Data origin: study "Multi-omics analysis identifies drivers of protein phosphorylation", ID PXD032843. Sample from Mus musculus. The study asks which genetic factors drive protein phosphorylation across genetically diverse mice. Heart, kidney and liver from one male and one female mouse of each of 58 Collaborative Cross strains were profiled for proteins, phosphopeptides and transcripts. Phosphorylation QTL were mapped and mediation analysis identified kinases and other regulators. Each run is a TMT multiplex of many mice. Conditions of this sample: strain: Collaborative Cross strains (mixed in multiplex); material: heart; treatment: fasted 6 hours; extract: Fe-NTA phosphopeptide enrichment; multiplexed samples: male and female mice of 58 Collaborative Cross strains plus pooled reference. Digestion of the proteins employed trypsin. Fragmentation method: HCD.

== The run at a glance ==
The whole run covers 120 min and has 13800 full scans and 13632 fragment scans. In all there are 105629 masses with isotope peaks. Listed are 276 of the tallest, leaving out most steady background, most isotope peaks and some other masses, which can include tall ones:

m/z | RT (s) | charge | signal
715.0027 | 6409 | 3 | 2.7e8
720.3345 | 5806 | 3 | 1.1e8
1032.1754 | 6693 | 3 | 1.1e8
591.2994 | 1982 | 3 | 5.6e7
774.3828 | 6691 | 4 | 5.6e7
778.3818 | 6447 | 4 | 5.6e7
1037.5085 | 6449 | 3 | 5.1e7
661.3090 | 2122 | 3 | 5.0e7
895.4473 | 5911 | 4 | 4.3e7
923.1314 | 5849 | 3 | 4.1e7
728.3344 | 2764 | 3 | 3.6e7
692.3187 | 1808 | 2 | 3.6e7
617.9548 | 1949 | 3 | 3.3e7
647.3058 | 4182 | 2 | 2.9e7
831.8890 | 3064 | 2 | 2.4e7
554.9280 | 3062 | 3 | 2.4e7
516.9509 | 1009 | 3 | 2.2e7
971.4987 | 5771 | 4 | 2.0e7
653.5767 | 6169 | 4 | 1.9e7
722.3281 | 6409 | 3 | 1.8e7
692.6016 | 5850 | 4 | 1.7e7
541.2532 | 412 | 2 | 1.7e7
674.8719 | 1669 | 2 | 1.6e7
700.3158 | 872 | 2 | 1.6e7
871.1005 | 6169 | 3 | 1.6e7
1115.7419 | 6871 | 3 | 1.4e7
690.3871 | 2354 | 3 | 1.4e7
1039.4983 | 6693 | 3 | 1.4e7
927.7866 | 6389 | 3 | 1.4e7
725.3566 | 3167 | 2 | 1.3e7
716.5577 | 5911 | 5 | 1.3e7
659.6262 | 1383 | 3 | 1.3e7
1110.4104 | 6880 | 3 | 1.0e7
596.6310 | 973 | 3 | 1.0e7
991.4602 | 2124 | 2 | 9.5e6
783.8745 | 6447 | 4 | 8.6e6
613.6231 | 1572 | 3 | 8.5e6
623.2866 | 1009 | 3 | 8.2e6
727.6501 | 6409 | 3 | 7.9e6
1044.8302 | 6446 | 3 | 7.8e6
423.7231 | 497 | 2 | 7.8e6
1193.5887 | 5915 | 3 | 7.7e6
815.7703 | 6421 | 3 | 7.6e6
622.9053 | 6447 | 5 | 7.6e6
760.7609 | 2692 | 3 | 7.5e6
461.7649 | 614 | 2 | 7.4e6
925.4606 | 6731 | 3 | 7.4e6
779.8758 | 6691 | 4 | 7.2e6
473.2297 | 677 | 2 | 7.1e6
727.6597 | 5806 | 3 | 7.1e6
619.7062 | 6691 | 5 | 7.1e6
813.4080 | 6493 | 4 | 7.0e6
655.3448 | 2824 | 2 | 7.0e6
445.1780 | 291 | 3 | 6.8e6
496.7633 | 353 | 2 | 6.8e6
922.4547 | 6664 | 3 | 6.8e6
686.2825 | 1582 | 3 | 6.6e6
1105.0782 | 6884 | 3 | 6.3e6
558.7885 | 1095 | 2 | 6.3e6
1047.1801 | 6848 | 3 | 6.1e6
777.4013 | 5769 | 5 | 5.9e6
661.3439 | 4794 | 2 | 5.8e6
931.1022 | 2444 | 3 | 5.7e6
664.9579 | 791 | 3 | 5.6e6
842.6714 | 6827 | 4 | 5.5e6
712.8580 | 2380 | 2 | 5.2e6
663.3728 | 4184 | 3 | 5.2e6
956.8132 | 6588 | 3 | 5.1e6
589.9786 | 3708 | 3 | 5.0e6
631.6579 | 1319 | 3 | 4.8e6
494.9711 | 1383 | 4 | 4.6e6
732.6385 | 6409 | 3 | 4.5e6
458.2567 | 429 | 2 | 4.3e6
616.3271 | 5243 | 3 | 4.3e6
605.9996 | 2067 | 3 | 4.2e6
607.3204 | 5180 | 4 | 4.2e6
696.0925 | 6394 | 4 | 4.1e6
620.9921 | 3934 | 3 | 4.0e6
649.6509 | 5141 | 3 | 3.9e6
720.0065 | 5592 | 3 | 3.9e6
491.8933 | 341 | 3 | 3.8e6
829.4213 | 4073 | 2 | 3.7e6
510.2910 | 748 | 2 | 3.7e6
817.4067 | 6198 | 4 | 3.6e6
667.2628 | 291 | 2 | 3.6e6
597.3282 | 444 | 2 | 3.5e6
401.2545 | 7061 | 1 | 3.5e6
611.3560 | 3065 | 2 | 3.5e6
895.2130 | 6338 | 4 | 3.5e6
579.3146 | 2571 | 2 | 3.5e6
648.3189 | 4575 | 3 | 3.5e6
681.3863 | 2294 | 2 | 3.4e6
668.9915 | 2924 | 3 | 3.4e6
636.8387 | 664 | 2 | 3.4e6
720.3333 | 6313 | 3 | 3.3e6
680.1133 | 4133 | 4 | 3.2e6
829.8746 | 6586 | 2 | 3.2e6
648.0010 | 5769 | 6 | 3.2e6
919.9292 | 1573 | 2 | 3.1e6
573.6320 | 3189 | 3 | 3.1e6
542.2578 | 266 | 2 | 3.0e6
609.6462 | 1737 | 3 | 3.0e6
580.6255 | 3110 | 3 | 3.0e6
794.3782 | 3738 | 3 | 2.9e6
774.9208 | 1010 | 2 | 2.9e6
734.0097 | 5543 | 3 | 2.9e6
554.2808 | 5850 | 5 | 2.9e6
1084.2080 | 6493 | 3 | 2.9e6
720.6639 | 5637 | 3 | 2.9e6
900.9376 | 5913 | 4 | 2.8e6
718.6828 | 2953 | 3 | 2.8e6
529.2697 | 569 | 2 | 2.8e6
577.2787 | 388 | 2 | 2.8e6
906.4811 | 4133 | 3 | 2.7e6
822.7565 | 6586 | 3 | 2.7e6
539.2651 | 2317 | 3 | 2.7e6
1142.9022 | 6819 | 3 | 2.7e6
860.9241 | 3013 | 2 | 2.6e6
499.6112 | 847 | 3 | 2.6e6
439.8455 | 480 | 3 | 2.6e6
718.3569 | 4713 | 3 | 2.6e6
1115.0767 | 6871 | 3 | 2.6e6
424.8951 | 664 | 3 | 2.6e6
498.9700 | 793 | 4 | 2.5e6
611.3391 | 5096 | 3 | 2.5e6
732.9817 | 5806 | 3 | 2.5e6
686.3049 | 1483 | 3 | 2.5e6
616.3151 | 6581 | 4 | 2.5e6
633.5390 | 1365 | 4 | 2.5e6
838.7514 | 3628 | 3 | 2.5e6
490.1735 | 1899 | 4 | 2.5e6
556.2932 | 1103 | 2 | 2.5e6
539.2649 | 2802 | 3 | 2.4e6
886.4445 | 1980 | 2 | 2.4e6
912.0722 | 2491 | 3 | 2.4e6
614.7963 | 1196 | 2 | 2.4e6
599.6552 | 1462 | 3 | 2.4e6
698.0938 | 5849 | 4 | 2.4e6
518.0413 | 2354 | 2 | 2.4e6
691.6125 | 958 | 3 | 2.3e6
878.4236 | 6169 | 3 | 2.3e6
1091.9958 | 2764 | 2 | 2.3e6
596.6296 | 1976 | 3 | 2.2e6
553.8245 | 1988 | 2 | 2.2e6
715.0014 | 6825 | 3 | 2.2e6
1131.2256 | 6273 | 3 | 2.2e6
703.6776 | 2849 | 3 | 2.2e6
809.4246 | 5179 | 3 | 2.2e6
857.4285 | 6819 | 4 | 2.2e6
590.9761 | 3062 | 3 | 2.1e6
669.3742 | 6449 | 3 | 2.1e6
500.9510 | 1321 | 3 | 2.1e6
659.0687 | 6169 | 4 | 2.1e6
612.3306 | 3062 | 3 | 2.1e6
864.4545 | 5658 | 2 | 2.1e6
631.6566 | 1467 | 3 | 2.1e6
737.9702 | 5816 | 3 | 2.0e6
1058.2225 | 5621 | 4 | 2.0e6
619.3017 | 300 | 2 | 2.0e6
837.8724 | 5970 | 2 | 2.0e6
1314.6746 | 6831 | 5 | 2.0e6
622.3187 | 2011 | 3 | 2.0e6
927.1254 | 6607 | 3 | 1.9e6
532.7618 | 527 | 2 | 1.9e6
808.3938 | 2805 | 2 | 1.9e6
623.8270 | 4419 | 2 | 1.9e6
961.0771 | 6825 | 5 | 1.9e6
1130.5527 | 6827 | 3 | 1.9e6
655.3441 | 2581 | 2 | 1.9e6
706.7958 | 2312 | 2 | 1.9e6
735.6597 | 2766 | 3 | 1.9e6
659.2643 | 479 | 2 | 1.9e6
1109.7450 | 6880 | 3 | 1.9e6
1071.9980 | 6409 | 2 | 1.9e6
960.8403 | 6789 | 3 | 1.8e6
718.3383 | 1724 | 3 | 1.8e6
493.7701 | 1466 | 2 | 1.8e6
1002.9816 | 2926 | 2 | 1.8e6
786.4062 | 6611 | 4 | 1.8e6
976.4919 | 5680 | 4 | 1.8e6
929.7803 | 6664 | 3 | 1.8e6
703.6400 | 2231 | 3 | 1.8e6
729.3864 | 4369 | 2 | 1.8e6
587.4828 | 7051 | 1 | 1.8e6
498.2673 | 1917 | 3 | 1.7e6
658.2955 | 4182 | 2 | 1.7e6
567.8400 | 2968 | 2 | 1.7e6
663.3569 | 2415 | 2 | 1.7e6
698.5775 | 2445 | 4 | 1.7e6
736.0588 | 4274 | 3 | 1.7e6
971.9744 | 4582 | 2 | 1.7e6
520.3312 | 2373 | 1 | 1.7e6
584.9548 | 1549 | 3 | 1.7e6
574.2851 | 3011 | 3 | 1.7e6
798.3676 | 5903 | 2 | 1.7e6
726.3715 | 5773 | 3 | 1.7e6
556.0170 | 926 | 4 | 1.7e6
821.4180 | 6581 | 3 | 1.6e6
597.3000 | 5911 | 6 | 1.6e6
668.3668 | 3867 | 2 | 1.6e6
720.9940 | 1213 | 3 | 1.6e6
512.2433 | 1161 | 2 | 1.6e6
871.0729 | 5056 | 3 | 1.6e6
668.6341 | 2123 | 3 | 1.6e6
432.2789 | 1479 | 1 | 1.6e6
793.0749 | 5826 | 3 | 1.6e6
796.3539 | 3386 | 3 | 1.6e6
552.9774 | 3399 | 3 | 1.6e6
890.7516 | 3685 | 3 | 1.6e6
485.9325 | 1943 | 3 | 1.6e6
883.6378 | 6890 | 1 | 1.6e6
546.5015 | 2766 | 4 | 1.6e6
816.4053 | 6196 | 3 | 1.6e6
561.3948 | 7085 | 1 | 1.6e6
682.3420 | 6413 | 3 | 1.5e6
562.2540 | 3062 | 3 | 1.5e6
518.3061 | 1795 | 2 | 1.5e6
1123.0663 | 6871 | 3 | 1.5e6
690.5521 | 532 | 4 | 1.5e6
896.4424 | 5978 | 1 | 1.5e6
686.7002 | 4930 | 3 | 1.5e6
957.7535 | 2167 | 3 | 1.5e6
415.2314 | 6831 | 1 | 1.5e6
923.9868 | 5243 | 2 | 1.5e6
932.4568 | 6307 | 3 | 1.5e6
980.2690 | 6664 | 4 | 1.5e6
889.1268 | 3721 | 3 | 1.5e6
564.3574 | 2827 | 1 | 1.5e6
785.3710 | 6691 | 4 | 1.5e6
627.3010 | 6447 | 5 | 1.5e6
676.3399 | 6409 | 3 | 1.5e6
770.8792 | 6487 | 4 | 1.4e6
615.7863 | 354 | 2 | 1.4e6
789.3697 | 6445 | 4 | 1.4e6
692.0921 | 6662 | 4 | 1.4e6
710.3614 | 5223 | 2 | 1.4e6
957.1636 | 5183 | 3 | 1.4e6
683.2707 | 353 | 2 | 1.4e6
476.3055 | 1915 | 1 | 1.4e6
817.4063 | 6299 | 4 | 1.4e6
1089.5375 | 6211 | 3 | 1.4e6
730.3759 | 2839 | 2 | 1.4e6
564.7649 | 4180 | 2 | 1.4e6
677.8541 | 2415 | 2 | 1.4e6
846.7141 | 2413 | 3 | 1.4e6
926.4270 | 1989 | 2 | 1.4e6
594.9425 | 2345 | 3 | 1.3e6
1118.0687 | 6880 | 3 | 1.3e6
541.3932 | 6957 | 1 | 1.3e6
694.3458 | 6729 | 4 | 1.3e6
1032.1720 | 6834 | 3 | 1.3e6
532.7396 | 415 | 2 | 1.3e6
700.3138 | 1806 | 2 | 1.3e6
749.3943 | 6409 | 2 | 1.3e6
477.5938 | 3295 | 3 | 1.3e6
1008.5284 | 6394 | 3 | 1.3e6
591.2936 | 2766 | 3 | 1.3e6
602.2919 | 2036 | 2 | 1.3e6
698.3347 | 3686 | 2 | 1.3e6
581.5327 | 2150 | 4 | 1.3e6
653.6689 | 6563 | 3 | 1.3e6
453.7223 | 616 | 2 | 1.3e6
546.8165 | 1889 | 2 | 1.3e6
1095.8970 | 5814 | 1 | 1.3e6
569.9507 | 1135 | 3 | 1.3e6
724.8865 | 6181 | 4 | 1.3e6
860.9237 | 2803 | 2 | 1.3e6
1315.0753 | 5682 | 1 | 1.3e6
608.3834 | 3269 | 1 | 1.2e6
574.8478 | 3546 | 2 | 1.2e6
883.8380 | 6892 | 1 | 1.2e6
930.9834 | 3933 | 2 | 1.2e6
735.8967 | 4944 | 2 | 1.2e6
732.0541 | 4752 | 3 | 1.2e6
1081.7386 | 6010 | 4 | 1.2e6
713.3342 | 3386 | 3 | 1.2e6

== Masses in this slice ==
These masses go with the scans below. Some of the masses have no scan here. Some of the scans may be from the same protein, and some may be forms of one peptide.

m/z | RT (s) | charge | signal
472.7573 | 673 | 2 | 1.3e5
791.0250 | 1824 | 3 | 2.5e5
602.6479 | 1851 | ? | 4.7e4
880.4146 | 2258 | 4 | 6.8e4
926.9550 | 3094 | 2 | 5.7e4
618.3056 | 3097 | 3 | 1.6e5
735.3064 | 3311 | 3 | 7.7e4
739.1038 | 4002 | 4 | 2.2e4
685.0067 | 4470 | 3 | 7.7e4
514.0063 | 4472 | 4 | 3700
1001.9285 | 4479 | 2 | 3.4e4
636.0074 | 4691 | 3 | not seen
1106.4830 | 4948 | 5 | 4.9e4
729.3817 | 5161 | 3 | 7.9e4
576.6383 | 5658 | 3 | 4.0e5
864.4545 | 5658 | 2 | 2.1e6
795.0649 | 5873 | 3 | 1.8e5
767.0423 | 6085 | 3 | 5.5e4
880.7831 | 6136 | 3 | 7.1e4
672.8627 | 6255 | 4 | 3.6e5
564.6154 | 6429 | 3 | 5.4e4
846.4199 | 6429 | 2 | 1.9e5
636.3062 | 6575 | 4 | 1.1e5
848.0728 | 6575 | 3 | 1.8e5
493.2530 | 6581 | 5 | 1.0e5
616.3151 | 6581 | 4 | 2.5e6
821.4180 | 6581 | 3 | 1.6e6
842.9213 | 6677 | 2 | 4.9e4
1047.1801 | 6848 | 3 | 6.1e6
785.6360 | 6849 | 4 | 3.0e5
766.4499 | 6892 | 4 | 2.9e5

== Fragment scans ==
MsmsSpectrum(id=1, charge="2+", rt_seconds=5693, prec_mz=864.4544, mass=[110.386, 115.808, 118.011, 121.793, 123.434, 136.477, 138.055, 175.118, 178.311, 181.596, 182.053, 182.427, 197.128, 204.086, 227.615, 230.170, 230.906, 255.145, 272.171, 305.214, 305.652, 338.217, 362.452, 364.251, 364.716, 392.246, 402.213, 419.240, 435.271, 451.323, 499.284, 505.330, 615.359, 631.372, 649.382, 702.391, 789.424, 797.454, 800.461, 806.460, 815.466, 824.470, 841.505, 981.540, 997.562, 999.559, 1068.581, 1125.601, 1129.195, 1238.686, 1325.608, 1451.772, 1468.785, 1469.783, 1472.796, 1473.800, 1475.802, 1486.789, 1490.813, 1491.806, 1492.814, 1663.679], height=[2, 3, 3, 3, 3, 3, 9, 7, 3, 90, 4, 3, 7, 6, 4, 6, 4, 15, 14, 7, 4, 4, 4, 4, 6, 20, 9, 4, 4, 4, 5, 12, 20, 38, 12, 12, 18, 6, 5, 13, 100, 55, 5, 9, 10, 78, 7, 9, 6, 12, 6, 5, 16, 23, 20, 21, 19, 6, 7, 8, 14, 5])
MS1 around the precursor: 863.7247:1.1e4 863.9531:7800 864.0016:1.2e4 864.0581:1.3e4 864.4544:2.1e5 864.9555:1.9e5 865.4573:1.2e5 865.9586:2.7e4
Peptide call: (tmtpro)-SLGS(ph)PLSSPVFPR
Probability correct: 0.99
Assigned peaks: y1 = 175.12, internal PV = 197.13, y2-17 = 255.15, y2 = 272.17, tag ion = 305.21, a1 = 364.25, b1 = 392.25, y3-17 = 402.21, y3 = 419.24, b2 = 505.33, y5 = 615.36, b4-98 = 631.37, y6 = 702.39, y7 = 789.42, parent-98(2+) = 815.47, b6-98 = 841.51, y9 = 999.56, y10-98 = 1068.58, y11-98 = 1125.60, y12-98 = 1238.69

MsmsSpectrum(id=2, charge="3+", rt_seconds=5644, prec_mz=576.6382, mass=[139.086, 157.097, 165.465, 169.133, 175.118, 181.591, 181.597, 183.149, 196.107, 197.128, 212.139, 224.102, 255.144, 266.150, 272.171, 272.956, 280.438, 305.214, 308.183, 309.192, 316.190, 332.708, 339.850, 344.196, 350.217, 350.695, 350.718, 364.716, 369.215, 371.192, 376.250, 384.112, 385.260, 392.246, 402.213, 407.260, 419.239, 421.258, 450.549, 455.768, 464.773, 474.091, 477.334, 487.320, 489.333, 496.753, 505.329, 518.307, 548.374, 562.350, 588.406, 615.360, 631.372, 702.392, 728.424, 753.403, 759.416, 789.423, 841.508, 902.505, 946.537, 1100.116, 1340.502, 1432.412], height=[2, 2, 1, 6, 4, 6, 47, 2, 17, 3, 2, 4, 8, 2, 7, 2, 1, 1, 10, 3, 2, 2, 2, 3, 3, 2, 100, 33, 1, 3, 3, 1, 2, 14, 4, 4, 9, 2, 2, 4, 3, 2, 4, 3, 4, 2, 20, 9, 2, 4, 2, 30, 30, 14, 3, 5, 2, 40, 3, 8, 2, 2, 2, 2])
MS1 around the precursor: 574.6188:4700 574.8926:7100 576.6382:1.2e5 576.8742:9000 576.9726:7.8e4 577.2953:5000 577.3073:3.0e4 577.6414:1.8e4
Same neutral mass as scan 1, at another charge. The peaks in common include that scan's b1, b2, y1, y2, y3, y5, y6 and y7.
Peptide call: (tmtpro)-SLGS(ph)PLSSPVFPR
Probability correct: 0.99
Assigned peaks: internal PV-28 = 169.13, y1 = 175.12, internal PV = 197.13, y2-17 = 255.14, y2 = 272.17, tag ion = 305.21, y5(2+) = 308.18, internal PVF = 344.20, internal SSPV = 371.19, b1 = 392.25, y3-17 = 402.21, y3 = 419.24, a2 = 477.33, b2-18 = 487.32, b2 = 505.33, y4 = 518.31, b3 = 562.35, y5 = 615.36, b4-98 = 631.37, y6 = 702.39, b5-98 = 728.42, y7 = 789.42, b6-98 = 841.51, y8 = 902.51

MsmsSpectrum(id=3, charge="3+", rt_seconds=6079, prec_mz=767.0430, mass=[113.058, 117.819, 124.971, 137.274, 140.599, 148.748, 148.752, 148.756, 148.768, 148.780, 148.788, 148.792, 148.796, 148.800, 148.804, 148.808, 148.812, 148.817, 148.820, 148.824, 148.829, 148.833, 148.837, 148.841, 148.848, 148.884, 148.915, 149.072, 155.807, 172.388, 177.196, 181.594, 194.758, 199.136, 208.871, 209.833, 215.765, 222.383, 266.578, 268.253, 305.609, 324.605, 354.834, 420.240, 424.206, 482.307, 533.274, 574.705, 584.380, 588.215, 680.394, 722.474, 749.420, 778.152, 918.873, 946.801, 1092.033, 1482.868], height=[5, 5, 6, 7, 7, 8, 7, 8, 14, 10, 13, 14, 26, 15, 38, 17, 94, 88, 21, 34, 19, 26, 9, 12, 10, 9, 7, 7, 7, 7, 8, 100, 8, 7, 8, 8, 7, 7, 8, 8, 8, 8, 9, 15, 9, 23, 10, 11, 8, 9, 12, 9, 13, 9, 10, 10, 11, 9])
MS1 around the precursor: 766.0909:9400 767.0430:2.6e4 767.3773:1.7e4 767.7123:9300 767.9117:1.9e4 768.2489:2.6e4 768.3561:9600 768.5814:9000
Peptide call: (tmtpro)-DLFSLDSEGPSPTS(ph)PPLR
Probability correct: 0.40
Could also be: (tmtpro)-DLFS(ph)LDSEGPSPTSPPLR (0.15)
Assigned peaks (top candidate): b1 = 420.24, y7(2+) = 424.21, y4 = 482.31, b3 = 680.39, b4-18 = 749.42

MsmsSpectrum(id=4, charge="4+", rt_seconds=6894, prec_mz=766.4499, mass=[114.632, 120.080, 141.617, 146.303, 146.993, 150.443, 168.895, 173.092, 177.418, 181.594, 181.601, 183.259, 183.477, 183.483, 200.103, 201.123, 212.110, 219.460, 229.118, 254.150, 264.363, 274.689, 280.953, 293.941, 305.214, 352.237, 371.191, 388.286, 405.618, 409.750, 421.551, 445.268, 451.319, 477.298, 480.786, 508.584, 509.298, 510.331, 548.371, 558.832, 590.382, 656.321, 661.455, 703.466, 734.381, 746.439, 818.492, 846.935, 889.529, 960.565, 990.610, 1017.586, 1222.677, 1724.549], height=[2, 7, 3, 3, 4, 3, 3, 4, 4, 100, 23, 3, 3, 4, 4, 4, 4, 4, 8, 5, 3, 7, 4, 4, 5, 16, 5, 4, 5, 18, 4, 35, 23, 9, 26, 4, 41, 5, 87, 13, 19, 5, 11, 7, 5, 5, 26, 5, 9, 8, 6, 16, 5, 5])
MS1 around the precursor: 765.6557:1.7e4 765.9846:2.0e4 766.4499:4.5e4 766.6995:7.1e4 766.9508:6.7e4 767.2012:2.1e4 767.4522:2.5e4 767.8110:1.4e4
Peptide call: (tmtpro)-TALLDAAGVASLLTTAEAVVTEIPK(tmtpro)
Probability correct: 0.90
Assigned peaks: internal AAG = 200.10, y2(2+) = 274.69, tag ion = 305.21, internal LDAA = 371.19, y1 = 451.32, b2 = 477.30, y2 = 548.37, b3 = 590.38, y3 = 661.46, b4 = 703.47, b5 = 818.49, b6 = 889.53, b7 = 960.57, y6 = 990.61, b8 = 1017.59

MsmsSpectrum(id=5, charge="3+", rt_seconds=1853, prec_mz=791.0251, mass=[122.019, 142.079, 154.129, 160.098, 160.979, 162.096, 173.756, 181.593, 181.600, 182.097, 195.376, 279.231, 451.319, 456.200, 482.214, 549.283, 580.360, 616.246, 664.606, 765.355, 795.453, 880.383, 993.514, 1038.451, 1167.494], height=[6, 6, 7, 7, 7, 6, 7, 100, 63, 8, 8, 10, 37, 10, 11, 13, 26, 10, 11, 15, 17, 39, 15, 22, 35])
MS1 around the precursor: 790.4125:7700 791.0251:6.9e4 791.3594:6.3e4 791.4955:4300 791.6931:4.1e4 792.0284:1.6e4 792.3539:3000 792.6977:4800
Peptide call: (tmtpro)-EDSEDTGELS(ph)ESQEK(tmtpro)
Probability correct: 0.95
Assigned peaks: y1 = 451.32, b2 = 549.28, y2 = 580.36, b4 = 765.36, y4 = 795.45, b5 = 880.38, y6-98 = 993.51, b7 = 1038.45, b8 = 1167.49

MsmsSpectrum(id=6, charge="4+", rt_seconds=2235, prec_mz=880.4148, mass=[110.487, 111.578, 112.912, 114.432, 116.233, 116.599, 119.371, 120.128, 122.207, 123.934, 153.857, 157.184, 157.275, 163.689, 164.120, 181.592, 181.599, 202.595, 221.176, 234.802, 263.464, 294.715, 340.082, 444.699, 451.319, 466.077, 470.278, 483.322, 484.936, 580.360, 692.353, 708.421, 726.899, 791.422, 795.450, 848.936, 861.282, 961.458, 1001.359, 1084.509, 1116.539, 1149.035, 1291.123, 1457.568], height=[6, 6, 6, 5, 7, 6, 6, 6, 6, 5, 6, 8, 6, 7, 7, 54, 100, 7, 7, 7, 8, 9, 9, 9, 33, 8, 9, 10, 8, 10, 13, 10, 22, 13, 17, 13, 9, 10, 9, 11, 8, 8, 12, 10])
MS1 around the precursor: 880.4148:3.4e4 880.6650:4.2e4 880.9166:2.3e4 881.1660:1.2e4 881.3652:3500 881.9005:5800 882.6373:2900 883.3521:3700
Peptide call: (tmtpro)-SGENEAQK(tmtpro)EDS(ph)EDTGELSESQEK(tmtpro)
Probability correct: 0.45
Could also be: (tmtpro)-SGENEAQK(tmtpro)EDSEDT(ph)GELSESQEK(tmtpro) (0.35); (tmtpro)-SGENEAQK(tmtpro)EDSEDTGELS(ph)ESQEK(tmtpro) (0.10)
Assigned peaks (top candidate): y1 = 451.32, y2 = 580.36, b4 = 692.35, y3 = 708.42, b8(2+) = 726.90, b9(2+) = 791.42, y4 = 795.45, b10(2+) = 848.94, b15-98(2+) = 1084.51, b16-98(2+) = 1149.04

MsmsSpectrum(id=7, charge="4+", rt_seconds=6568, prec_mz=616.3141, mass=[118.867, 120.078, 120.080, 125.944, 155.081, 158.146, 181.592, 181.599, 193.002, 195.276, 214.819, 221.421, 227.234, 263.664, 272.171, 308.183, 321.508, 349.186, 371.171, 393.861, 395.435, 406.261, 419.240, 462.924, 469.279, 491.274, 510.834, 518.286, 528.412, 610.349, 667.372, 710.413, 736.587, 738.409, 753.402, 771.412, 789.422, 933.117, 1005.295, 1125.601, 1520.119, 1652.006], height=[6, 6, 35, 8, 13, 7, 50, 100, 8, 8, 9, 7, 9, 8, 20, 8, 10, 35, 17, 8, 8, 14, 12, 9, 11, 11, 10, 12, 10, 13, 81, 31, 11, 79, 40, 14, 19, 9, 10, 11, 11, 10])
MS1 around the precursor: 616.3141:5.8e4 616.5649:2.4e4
Compared with scan 1, this peptide measures about 734.33 Da heavier. Shared peaks include that scan's y2, y3 and y7.
Peptide call: (tmtpro)-TFGGAPGFSLGS(ph)PLSSPVFPR
Probability correct: 0.55
Could also be: (tmtpro)-TFGGAPGFSLGSPLSS(ph)PVFPR (0.20); (tmtpro)-TFGGAPGFS(ph)LGSPLSSPVFPR (0.10)
Assigned peaks (top candidate): imm(F) = 120.08, y2 = 272.17, y5(2+) = 308.18, b1 = 406.26, y3 = 419.24, y9-18(2+) = 491.27, b3 = 610.35, b4 = 667.37, a5 = 710.41, b5 = 738.41, y7-18 = 771.41, y7 = 789.42, y11-98 = 1125.60

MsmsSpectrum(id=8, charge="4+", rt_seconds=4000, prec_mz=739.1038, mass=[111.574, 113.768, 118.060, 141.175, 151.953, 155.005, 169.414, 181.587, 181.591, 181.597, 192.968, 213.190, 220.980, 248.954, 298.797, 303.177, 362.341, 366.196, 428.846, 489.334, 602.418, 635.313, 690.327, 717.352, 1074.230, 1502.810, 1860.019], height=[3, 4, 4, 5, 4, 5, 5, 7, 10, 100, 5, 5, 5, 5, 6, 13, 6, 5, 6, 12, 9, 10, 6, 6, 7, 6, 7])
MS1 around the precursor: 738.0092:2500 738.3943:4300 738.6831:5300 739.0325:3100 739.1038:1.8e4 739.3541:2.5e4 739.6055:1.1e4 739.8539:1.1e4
Peptide call: (tmtpro)-ALIQTC(cam)LNSPDS(ph)PPRSDPTTDQR
Probability correct: 0.30
Could also be: (tmtpro)-ALIQTC(cam)LNS(ph)PDSPPRSDPTTDQR (0.25); (tmtpro)-ALIQT(ph)C(cam)LNSPDSPPRSDPTTDQR (0.05)
Assigned peaks (top candidate): y2 = 303.18, b2 = 489.33, b3 = 602.42, y11(2+) = 635.31, y6 = 717.35

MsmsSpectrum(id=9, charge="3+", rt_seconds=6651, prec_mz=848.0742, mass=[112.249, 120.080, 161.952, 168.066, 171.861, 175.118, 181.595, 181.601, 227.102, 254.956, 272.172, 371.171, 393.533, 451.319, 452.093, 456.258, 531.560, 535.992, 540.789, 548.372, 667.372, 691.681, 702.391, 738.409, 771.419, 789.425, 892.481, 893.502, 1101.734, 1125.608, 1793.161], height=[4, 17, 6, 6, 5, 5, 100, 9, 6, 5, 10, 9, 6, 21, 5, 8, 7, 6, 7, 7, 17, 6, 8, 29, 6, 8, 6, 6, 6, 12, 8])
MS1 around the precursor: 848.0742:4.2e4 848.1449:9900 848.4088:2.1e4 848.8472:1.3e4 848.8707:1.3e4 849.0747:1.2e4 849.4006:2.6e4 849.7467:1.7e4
Relative to scan 1, the neutral mass is about 814.31 Da heavier. Shared peaks include scan 1's y1, y2, y6 and y7.
Peptide call: (tmtpro)-TFGGAPGFS(ph)LGS(ph)PLSSPVFPR
Probability correct: 0.70
Could also be: (tmtpro)-TFGGAPGFS(ph)LGSPLS(ph)SPVFPR (0.10)
Assigned peaks (top candidate): imm(F) = 120.08, y1 = 175.12, y2 = 272.17, b4 = 667.37, y6 = 702.39, b5 = 738.41, y7-18 = 771.42, y7 = 789.43, b7 = 892.48, y11-98 = 1125.61

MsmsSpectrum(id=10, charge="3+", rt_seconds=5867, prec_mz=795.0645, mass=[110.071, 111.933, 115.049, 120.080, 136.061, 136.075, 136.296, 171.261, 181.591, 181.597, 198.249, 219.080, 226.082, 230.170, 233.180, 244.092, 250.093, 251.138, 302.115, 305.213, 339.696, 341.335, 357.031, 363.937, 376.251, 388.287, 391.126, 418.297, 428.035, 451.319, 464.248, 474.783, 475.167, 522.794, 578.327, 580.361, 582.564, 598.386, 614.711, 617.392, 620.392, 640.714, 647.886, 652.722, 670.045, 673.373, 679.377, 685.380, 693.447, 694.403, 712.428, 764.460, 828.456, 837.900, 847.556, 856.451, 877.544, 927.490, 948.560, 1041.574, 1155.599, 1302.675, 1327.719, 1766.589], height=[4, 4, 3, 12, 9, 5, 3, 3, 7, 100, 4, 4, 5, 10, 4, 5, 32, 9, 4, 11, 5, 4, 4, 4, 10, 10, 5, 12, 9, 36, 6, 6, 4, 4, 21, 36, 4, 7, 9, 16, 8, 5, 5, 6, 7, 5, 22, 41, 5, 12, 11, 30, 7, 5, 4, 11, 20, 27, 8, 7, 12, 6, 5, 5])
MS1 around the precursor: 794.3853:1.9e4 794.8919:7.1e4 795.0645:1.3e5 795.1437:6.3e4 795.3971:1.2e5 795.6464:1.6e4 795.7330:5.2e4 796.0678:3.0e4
Peptide call: (tmtpro)-LWRSVTVDS(ph)MDEEK(tmtpro)
Probability correct: 0.55
Could also be: (tmtpro)-LWRS(ph)VTVDSMDEEK(tmtpro) (0.20); (tmtpro)-LWRSVT(ph)VDSMDEEK(tmtpro) (0.15)
Assigned peaks (top candidate): tag ion = 305.21, b1 = 418.30, y1 = 451.32, y2 = 580.36, b11(2+) = 837.90

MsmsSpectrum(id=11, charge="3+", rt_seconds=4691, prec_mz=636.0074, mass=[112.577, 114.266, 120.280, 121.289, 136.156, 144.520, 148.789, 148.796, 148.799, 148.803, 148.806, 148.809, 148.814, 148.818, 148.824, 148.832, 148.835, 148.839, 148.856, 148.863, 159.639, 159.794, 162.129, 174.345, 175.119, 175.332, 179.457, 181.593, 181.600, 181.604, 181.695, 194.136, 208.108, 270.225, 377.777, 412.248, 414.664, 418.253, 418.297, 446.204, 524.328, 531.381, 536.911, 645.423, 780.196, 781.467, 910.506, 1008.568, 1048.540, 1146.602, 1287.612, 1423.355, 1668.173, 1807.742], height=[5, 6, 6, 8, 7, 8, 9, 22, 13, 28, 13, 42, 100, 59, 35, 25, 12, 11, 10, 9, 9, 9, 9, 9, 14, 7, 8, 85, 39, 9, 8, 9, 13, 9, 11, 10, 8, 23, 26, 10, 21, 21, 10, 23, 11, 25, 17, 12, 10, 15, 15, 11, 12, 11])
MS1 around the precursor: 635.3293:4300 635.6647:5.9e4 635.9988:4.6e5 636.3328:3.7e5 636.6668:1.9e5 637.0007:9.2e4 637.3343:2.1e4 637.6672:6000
Peptide call: (tmtpro)-LLNSS(ph)PEGTVLVHR
Probability correct: 0.65
Could also be: (tmtpro)-LLNS(ph)SPEGTVLVHR (0.25)
Assigned peaks (top candidate): y1 = 175.12, b1 = 418.30, y4 = 524.33, b2 = 531.38, b3 = 645.42, y7 = 781.47, y8 = 910.51

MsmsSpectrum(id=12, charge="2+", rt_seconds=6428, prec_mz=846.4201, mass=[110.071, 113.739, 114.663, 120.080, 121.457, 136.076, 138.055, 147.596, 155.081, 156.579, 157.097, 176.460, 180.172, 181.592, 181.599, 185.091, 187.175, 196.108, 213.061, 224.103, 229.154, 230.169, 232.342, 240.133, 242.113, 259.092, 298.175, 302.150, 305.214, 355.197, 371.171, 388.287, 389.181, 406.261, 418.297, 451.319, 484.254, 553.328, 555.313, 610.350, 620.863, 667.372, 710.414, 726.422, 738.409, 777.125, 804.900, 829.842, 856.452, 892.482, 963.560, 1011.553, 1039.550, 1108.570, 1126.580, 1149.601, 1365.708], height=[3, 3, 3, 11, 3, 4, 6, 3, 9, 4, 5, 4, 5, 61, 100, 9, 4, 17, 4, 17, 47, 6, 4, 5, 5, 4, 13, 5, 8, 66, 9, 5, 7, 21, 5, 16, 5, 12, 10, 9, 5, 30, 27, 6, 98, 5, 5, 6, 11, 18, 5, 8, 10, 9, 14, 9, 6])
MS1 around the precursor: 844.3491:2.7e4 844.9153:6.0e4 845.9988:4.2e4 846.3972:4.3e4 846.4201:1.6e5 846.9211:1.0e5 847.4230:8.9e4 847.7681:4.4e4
Peptide call: (tmtpro)-TFGGAPGFSLGS(ph)PL
Probability correct: 0.99
Assigned peaks: imm(F) = 120.08, internal PG = 155.08, y2 = 229.15, y3-98 = 298.18, internal PGF = 302.15, tag ion = 305.21, y4-98 = 355.20, internal PGFS = 389.18, b1 = 406.26, b2 = 553.33, y6-98 = 555.31, b3 = 610.35, b4 = 667.37, a5 = 710.41, b5 = 738.41, y9-98 = 856.45, b7 = 892.48, a8 = 1011.55, b8 = 1039.55, b9-18 = 1108.57, b9 = 1126.58, b12-98 = 1365.71

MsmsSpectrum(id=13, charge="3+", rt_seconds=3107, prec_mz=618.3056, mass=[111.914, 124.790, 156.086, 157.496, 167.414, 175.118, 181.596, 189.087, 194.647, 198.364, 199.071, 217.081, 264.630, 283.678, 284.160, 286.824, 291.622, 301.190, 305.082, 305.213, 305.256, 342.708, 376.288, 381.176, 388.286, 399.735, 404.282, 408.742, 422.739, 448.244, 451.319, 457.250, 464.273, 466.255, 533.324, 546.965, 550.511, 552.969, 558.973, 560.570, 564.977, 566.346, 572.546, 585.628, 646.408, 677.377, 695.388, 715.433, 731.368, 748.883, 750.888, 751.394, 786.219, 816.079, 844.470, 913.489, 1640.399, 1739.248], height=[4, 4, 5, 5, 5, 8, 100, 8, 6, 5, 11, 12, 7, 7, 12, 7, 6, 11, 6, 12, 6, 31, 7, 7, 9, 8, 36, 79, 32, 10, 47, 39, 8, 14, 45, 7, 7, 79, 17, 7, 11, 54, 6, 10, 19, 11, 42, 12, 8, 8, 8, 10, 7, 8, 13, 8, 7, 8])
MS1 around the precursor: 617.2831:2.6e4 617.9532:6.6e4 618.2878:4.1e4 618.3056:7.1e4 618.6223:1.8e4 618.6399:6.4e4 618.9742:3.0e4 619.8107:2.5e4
Peptide call: (tmtpro)-VELS(ph)ESEEDK(tmtpro)
Probability correct: 0.98
Assigned peaks: y2(2+) = 283.68, tag ion = 305.21, a1 = 376.29, b1 = 404.28, y1 = 451.32, b2 = 533.32, y2 = 566.35, b3 = 646.41, y3-18 = 677.38, y3 = 695.39, b4-98 = 715.43, b5-98 = 844.47

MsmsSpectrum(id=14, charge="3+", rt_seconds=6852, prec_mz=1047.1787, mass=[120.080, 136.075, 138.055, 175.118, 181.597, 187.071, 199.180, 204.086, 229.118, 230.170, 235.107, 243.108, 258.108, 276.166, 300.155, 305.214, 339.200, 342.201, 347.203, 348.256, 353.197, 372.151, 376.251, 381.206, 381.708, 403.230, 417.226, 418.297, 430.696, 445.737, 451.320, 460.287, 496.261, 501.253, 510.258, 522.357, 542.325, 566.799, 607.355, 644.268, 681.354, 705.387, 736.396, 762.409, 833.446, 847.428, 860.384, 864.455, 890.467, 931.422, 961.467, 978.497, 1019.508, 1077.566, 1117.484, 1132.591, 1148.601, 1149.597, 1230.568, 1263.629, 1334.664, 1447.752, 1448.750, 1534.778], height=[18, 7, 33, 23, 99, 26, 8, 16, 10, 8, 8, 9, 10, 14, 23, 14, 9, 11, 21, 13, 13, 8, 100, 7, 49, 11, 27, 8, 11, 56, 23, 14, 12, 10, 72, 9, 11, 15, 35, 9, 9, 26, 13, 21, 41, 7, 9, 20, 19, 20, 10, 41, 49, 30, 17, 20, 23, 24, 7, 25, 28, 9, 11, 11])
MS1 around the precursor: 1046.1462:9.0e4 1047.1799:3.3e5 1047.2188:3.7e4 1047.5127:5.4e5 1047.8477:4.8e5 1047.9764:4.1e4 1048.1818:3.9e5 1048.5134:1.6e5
Peptide call: (tmtpro)-APS(ph)YGAGELLDFSLADAVNQEFLATR
Probability correct: 0.99
Assigned peaks: imm(F) = 120.08, imm(Y) = 136.08, y1 = 175.12, internal GE = 187.07, internal LD = 229.12, internal FS = 235.11, internal NQ = 243.11, internal QE = 258.11, y2 = 276.17, internal GEL = 300.16, tag ion = 305.21, internal LLD = 342.20, y3 = 347.20, a1 = 348.26, internal NQE = 372.15, b1 = 376.25, y4 = 460.29, b3-98 = 542.33, y5 = 607.36, b4-98 = 705.39, y6 = 736.40, b5-98 = 762.41, b6-98 = 833.45, y7-17 = 847.43, b5 = 860.38, y7 = 864.46, b7-98 = 890.47, b6 = 931.42, y8-17 = 961.47, y8 = 978.50, b8-98 = 1019.51, y9 = 1077.57, b8 = 1117.48, b9-98 = 1132.59, y10 = 1148.60, y10 13C = 1149.60, b9 = 1230.57, y11 = 1263.63, y12 = 1334.66, y13 = 1447.75, y13 13C = 1448.75, y14 = 1534.78

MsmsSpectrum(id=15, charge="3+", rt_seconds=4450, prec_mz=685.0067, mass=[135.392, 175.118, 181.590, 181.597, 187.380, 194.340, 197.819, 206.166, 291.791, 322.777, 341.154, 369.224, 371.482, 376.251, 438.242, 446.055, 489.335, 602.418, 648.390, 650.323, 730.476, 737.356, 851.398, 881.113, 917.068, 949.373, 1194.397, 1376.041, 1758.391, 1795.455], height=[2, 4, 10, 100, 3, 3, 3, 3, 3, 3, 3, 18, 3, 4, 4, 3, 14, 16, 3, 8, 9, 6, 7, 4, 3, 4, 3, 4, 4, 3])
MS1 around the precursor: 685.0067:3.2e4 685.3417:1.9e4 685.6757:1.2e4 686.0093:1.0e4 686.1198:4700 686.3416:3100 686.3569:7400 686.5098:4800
Peptide call: (tmtpro)-ALIQTC(cam)LNSPDS(ph)PPR
Probability correct: 0.95
Assigned peaks: y1 = 175.12, y3 = 369.22, b1 = 376.25, y4-98 = 438.24, b2 = 489.34, b3 = 602.42, y6-98 = 650.32, b4 = 730.48, y7-98 = 737.36, y8-98 = 851.40, y8 = 949.37

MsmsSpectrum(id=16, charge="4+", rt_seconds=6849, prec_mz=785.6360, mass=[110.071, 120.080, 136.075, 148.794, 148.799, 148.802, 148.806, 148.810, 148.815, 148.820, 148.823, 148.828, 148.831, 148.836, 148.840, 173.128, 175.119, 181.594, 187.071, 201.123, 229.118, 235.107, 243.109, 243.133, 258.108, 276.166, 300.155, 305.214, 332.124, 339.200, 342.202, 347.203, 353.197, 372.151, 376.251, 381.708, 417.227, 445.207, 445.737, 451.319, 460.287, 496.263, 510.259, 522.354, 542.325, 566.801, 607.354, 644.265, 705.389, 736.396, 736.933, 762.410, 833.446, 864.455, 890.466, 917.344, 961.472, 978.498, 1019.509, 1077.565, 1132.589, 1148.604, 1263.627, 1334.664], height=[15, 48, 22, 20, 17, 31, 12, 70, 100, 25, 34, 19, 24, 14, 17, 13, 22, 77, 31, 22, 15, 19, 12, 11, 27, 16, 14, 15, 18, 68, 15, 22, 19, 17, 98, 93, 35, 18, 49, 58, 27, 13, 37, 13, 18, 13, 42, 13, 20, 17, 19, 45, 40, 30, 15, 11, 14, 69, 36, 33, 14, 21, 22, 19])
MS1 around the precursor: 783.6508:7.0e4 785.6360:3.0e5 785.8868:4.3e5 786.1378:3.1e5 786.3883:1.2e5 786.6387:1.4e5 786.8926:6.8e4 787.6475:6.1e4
The same neutral mass as scan 14, in a different charge state and at about the same time. Recurring here: scan 14's y5, y6, y7, y8, y9, y10, y11 and y12.
Peptide call: (tmtpro)-APS(ph)YGAGELLDFSLADAVNQEFLATR
Probability correct: 0.99
Assigned peaks: imm(F) = 120.08, imm(Y) = 136.08, y1 = 175.12, internal AGE = 258.11, y2 = 276.17, internal GEL = 300.16, tag ion = 305.21, internal LLD = 342.20, y3 = 347.20, internal NQE = 372.15, b1 = 376.25, y4 = 460.29, b3-98 = 542.33, y5 = 607.35, b4-98 = 705.39, y6 = 736.40, b5-98 = 762.41, b6-98 = 833.45, y7 = 864.46, b7-98 = 890.47, y8-17 = 961.47, y8 = 978.50, b8-98 = 1019.51, y9 = 1077.57, b9-98 = 1132.59, y10 = 1148.60, y11 = 1263.63, y12 = 1334.66

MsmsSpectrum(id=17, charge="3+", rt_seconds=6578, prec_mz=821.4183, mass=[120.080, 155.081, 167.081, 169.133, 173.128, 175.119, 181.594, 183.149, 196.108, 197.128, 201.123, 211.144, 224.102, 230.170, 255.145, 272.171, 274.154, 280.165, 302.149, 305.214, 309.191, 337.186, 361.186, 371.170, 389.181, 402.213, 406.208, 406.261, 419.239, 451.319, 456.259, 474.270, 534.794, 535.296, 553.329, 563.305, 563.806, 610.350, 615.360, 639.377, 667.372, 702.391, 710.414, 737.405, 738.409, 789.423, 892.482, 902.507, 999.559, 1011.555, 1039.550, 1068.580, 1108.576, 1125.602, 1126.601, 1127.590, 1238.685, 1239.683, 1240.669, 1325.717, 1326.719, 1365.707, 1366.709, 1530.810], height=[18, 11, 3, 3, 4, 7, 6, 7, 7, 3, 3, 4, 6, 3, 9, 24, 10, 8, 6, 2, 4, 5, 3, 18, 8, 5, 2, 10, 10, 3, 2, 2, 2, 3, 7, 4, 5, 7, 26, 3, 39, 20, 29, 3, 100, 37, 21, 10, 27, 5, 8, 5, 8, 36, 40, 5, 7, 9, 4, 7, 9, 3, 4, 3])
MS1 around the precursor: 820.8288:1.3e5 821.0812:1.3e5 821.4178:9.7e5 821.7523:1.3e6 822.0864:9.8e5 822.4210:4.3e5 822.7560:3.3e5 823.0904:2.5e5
Relative to scan 1, the neutral mass is about 734.34 Da heavier. Shared peaks include scan 1's y1, y2, y3, y5, y6, y7 and y9.
Peptide call: (tmtpro)-TFGGAPGFSLGS(ph)PLSSPVFPR
Probability correct: 0.99
Assigned peaks: imm(F) = 120.08, internal PG = 155.08, internal PV-28 = 169.13, internal SL-28 = 173.13, y1 = 175.12, internal PL-28 = 183.15, internal PV = 197.13, internal SL = 201.12, internal PL = 211.14, y2-17 = 255.15, y2 = 272.17, internal PGF = 302.15, tag ion = 305.21, internal PGFS = 389.18, y3-17 = 402.21, b1 = 406.26, y3 = 419.24, y10-98(2+) = 534.79, y10-98(2+) 13C = 535.30, b2 = 553.33, y11-98(2+) = 563.31, y11-98(2+) 13C = 563.81, b3 = 610.35, y5 = 615.36, a4 = 639.38, b4 = 667.37, y6 = 702.39, a5 = 710.41, b5 = 738.41, y7 = 789.42, b7 = 892.48, y8 = 902.51, y9 = 999.56, a8 = 1011.56, b8 = 1039.55, y10-98 = 1068.58, b9-18 = 1108.58, y11-98 = 1125.60, y11-98 13C = 1126.60, y12-98 = 1238.69, y12-98 13C = 1239.68, y13-98 = 1325.72, y13-98 13C = 1326.72, b12-98 = 1365.71, b12-98 13C = 1366.71

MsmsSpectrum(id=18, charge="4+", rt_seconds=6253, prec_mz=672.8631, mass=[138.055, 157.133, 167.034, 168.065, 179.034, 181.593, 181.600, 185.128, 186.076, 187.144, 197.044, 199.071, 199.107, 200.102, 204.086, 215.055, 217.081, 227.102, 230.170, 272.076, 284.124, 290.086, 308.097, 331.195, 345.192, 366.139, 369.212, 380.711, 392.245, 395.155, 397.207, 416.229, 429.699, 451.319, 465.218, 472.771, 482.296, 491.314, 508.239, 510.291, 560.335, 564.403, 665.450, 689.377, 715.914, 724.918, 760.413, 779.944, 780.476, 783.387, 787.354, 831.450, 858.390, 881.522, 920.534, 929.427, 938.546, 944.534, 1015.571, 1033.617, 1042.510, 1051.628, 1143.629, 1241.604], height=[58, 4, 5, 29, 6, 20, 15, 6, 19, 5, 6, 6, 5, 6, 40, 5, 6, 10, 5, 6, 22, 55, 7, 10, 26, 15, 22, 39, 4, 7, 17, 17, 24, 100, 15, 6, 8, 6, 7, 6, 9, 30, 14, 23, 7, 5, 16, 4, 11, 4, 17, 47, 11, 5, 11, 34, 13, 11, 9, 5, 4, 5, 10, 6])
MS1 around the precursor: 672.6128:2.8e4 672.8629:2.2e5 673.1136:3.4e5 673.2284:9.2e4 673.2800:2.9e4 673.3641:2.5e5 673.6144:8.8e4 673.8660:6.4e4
Peptide call: (tmtpro)-SVS(ph)EAALAQPEGLLGTDTLK(tmtpro)
Probability correct: 0.99
Assigned peaks: internal AL-28 = 157.13, internal AL = 185.13, internal TD-18 = 199.07, internal PE-28 = 199.11, internal AQ = 200.10, internal TD = 217.08, internal PE = 227.10, internal PEG = 284.12, b1 = 392.25, internal PEGL = 397.21, y1 = 451.32, b2 = 491.31, internal PEGLL = 510.29, b3-98 = 560.34, y2 = 564.40, y3 = 665.45, b4-98 = 689.38, b5-98 = 760.41, y4 = 780.48, b4 = 787.35, b6-98 = 831.45, b5 = 858.39, y5 = 881.52, y6-18 = 920.53, b6 = 929.43, y6 = 938.55, b7-98 = 944.53, b8-98 = 1015.57, y7-18 = 1033.62, b7 = 1042.51, y7 = 1051.63, b9-98 = 1143.63, b9 = 1241.60

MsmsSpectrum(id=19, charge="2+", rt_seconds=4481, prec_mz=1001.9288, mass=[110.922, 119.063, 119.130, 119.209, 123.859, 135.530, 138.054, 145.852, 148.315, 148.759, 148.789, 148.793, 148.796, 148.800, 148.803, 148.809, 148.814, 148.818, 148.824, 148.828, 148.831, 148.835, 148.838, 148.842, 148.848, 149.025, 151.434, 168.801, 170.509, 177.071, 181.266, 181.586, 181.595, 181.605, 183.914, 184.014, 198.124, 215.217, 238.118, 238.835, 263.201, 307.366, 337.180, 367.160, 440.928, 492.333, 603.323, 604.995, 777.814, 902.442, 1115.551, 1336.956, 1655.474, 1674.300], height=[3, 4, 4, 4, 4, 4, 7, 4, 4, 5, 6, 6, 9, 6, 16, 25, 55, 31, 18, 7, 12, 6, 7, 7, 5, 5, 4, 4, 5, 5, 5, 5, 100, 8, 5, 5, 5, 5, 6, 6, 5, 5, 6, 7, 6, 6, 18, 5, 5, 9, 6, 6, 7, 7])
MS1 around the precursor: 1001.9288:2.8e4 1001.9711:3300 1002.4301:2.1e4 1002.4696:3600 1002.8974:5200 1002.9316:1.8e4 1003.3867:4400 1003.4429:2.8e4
Peptide call: (ac)-TSAT(ph)EFENVGNQPPFSR
Probability correct: 0.35
Could also be: (ac)-TS(ph)ATEFENVGNQPPFSR (0.10); (ac)-T(ph)SATEFENVGNQPPFSR (0.10)
Assigned peaks (top candidate): y5 = 603.32, y8 = 902.44, y10 = 1115.55

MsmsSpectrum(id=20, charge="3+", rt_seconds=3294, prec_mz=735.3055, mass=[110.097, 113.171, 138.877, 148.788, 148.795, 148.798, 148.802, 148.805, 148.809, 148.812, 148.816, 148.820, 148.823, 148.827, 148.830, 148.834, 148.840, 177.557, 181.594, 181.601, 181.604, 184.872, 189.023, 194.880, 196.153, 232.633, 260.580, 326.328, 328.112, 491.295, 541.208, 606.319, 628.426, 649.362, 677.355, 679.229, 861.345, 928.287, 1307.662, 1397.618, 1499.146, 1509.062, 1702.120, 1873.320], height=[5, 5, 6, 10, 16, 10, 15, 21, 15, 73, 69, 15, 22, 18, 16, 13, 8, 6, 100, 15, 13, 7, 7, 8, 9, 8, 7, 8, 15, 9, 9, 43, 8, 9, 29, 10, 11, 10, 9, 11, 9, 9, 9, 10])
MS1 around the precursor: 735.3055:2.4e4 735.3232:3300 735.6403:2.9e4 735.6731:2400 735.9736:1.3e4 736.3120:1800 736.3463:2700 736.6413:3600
Peptide call: (tmtpro)-WDAPDDELDNDNSS(ph)AR
Probability correct: 0.30
Could also be: (tmtpro)-WDAPDDELDNDNS(ph)SAR (0.25)
Assigned peaks (top candidate): b1 = 491.30, b2 = 606.32, a3 = 649.36, b3 = 677.36

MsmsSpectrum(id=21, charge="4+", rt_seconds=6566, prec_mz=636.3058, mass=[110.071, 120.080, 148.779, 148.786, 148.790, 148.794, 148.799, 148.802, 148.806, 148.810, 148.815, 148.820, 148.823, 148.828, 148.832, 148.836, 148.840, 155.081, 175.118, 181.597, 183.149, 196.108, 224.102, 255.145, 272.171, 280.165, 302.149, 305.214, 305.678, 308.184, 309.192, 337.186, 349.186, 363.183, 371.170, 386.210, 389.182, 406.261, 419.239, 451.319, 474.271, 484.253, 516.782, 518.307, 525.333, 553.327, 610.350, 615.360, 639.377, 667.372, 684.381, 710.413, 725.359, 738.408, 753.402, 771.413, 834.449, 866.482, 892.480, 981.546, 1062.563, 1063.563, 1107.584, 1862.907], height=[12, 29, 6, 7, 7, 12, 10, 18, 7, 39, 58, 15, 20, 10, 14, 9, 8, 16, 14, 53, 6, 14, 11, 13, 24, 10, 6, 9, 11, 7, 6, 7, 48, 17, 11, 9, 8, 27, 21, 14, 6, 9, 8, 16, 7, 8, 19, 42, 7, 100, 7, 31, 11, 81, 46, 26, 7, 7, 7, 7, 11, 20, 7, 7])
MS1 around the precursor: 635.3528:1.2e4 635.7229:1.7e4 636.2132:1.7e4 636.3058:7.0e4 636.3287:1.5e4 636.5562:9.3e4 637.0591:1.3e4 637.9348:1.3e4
Compared with scan 17, the neutral mass is about 79.96 Da heavier. The peaks in common include that scan's b3, b4, b5, b7, y1, y2, y3 and y5.
Peptide call: (tmtpro)-TFGGAPGFSLGS(ph)PLSS(ph)PVFPR
Probability correct: 0.70
Could also be: (tmtpro)-TFGGAPGFS(ph)LGSPLSS(ph)PVFPR (0.25)
Assigned peaks (top candidate): imm(F) = 120.08, internal PG = 155.08, y1 = 175.12, y2-17 = 255.15, y2 = 272.17, internal PGF = 302.15, tag ion = 305.21, y5(2+) = 308.18, y7-98(2+) = 386.21, internal PGFS = 389.18, b1 = 406.26, y3 = 419.24, y4 = 518.31, a2 = 525.33, b2 = 553.33, b3 = 610.35, y5 = 615.36, a4 = 639.38, b4 = 667.37, y6-98 = 684.38, a5 = 710.41, b5 = 738.41, y7-98 = 771.41, b7 = 892.48, y9-98 = 981.55

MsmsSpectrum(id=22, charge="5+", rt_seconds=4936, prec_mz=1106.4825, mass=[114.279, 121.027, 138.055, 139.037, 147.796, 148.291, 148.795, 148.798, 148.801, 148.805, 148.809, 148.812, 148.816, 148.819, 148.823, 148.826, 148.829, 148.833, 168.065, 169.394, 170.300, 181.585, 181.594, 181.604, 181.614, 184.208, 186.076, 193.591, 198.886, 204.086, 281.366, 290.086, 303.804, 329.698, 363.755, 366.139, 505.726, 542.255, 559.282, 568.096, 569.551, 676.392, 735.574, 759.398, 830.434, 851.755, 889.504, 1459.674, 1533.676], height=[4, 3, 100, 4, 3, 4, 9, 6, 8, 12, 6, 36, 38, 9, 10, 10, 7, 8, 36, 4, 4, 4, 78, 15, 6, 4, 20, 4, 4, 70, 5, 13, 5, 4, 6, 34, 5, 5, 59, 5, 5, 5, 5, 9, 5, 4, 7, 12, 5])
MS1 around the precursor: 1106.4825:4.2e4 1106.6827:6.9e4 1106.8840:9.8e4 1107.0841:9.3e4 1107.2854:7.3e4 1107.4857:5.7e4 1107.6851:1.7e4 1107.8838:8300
Peptide call: none found

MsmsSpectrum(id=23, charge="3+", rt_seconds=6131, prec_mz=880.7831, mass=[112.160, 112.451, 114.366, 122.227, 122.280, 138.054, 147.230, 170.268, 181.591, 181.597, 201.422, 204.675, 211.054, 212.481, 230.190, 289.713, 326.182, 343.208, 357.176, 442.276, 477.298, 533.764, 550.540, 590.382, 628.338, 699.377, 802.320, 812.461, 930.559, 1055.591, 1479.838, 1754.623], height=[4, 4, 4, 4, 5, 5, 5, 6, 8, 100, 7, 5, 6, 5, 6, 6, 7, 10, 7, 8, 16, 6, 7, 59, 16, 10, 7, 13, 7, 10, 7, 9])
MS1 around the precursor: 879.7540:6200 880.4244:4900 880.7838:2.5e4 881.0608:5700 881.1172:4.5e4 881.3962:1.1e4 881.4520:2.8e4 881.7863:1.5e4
Peptide call: (tmtpro)-TALPTS(ph)GSSTGELELLAGEVPAR
Probability correct: 0.25
Could also be: (tmtpro)-TALPTSGS(ph)STGELELLAGEVPAR (0.20); (tmtpro)-TALPT(ph)SGSSTGELELLAGEVPAR (0.15); (tmtpro)-TALPTSGSS(ph)TGELELLAGEVPAR (0.15)
Assigned peaks (top candidate): y3-17 = 326.18, y3 = 343.21, internal AGEV = 357.18, y4 = 442.28, b2 = 477.30, b3 = 590.38, y6 = 628.34, y7 = 699.38, y8 = 812.46

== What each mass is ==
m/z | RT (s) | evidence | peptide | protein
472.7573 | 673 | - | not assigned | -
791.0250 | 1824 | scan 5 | (tmtpro)-EDSEDTGELS(ph)ESQEK(tmtpro) | Sh3bgr
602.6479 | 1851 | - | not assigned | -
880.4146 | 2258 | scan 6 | (tmtpro)-SGENEAQK(tmtpro)EDS(ph)EDTGELSESQEK(tmtpro) (site uncertain) | Sh3bgr
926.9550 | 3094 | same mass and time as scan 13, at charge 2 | (tmtpro)-VELS(ph)ESEEDK(tmtpro) | Srrm1
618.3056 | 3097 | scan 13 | (tmtpro)-VELS(ph)ESEEDK(tmtpro) | Srrm1
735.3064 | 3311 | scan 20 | (tmtpro)-WDAPDDELDNDNSS(ph)AR (only a guess) | Sptb, if the peptide is right
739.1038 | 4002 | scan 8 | (tmtpro)-ALIQTC(cam)LNSPDS(ph)PPRSDPTTDQR (only a guess) | Srf, if the peptide is right
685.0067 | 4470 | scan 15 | (tmtpro)-ALIQTC(cam)LNSPDS(ph)PPR | Srf
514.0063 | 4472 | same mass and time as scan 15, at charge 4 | (tmtpro)-ALIQTC(cam)LNSPDS(ph)PPR | Srf
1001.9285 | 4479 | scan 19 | (ac)-TSAT(ph)EFENVGNQPPFSR (only a guess) | Sptb, if the peptide is right
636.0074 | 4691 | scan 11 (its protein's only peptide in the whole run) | (tmtpro)-LLNSS(ph)PEGTVLVHR (site uncertain) | Uncharacterized protein C4orf54 homolog (E0CYV9) (rests on one peptide)
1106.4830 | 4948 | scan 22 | not assigned | -
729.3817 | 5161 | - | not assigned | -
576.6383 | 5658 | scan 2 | (tmtpro)-SLGS(ph)PLSSPVFPR | Des
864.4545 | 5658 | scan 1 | (tmtpro)-SLGS(ph)PLSSPVFPR | Des
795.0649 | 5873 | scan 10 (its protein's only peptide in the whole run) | (tmtpro)-LWRSVTVDS(ph)MDEEK(tmtpro) (site uncertain) | Gtf2e2 (rests on one peptide)
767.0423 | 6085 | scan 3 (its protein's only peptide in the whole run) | (tmtpro)-DLFSLDSEGPSPTS(ph)PPLR (only a guess) | Pagr1a, if the peptide is right (rests on one peptide)
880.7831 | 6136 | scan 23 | (tmtpro)-TALPTS(ph)GSSTGELELLAGEVPAR (only a guess) | Epn1, if the peptide is right
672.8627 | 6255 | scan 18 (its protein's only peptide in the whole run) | (tmtpro)-SVS(ph)EAALAQPEGLLGTDTLK(tmtpro) | Lipe (rests on one peptide)
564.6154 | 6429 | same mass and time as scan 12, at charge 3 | (tmtpro)-TFGGAPGFSLGS(ph)PL | Des
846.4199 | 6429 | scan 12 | (tmtpro)-TFGGAPGFSLGS(ph)PL | Des
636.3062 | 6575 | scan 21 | (tmtpro)-TFGGAPGFSLGS(ph)PLSS(ph)PVFPR (site uncertain) | Des
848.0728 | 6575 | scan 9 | (tmtpro)-TFGGAPGFS(ph)LGS(ph)PLSSPVFPR (uncertain) | Des, if the peptide is right
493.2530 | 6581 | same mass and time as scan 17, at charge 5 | (tmtpro)-TFGGAPGFSLGS(ph)PLSSPVFPR | Des
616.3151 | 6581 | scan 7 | (tmtpro)-TFGGAPGFSLGS(ph)PLSSPVFPR (site uncertain) | Des
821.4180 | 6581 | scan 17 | (tmtpro)-TFGGAPGFSLGS(ph)PLSSPVFPR | Des
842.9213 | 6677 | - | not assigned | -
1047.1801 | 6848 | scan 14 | (tmtpro)-APS(ph)YGAGELLDFSLADAVNQEFLATR | Des
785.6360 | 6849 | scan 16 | (tmtpro)-APS(ph)YGAGELLDFSLADAVNQEFLATR | Des
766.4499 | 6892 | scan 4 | (tmtpro)-TALLDAAGVASLLTTAEAVVTEIPK(tmtpro) | Hspd1

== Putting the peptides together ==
- Scans 1, 2, 7, 12, 14, 16, 17 and 21: 4 peptides of Desmin (Des, P31001). These scans cover residues 17-37 and 79-104 of its 469 residues. Scan 9 may belong here too.
- Scans 5 and 6: 2 peptides of SH3 domain-binding glutamic acid-rich protein (Sh3bgr, Q9WUZ7). These scans cover residues 136-158 of its 214 residues.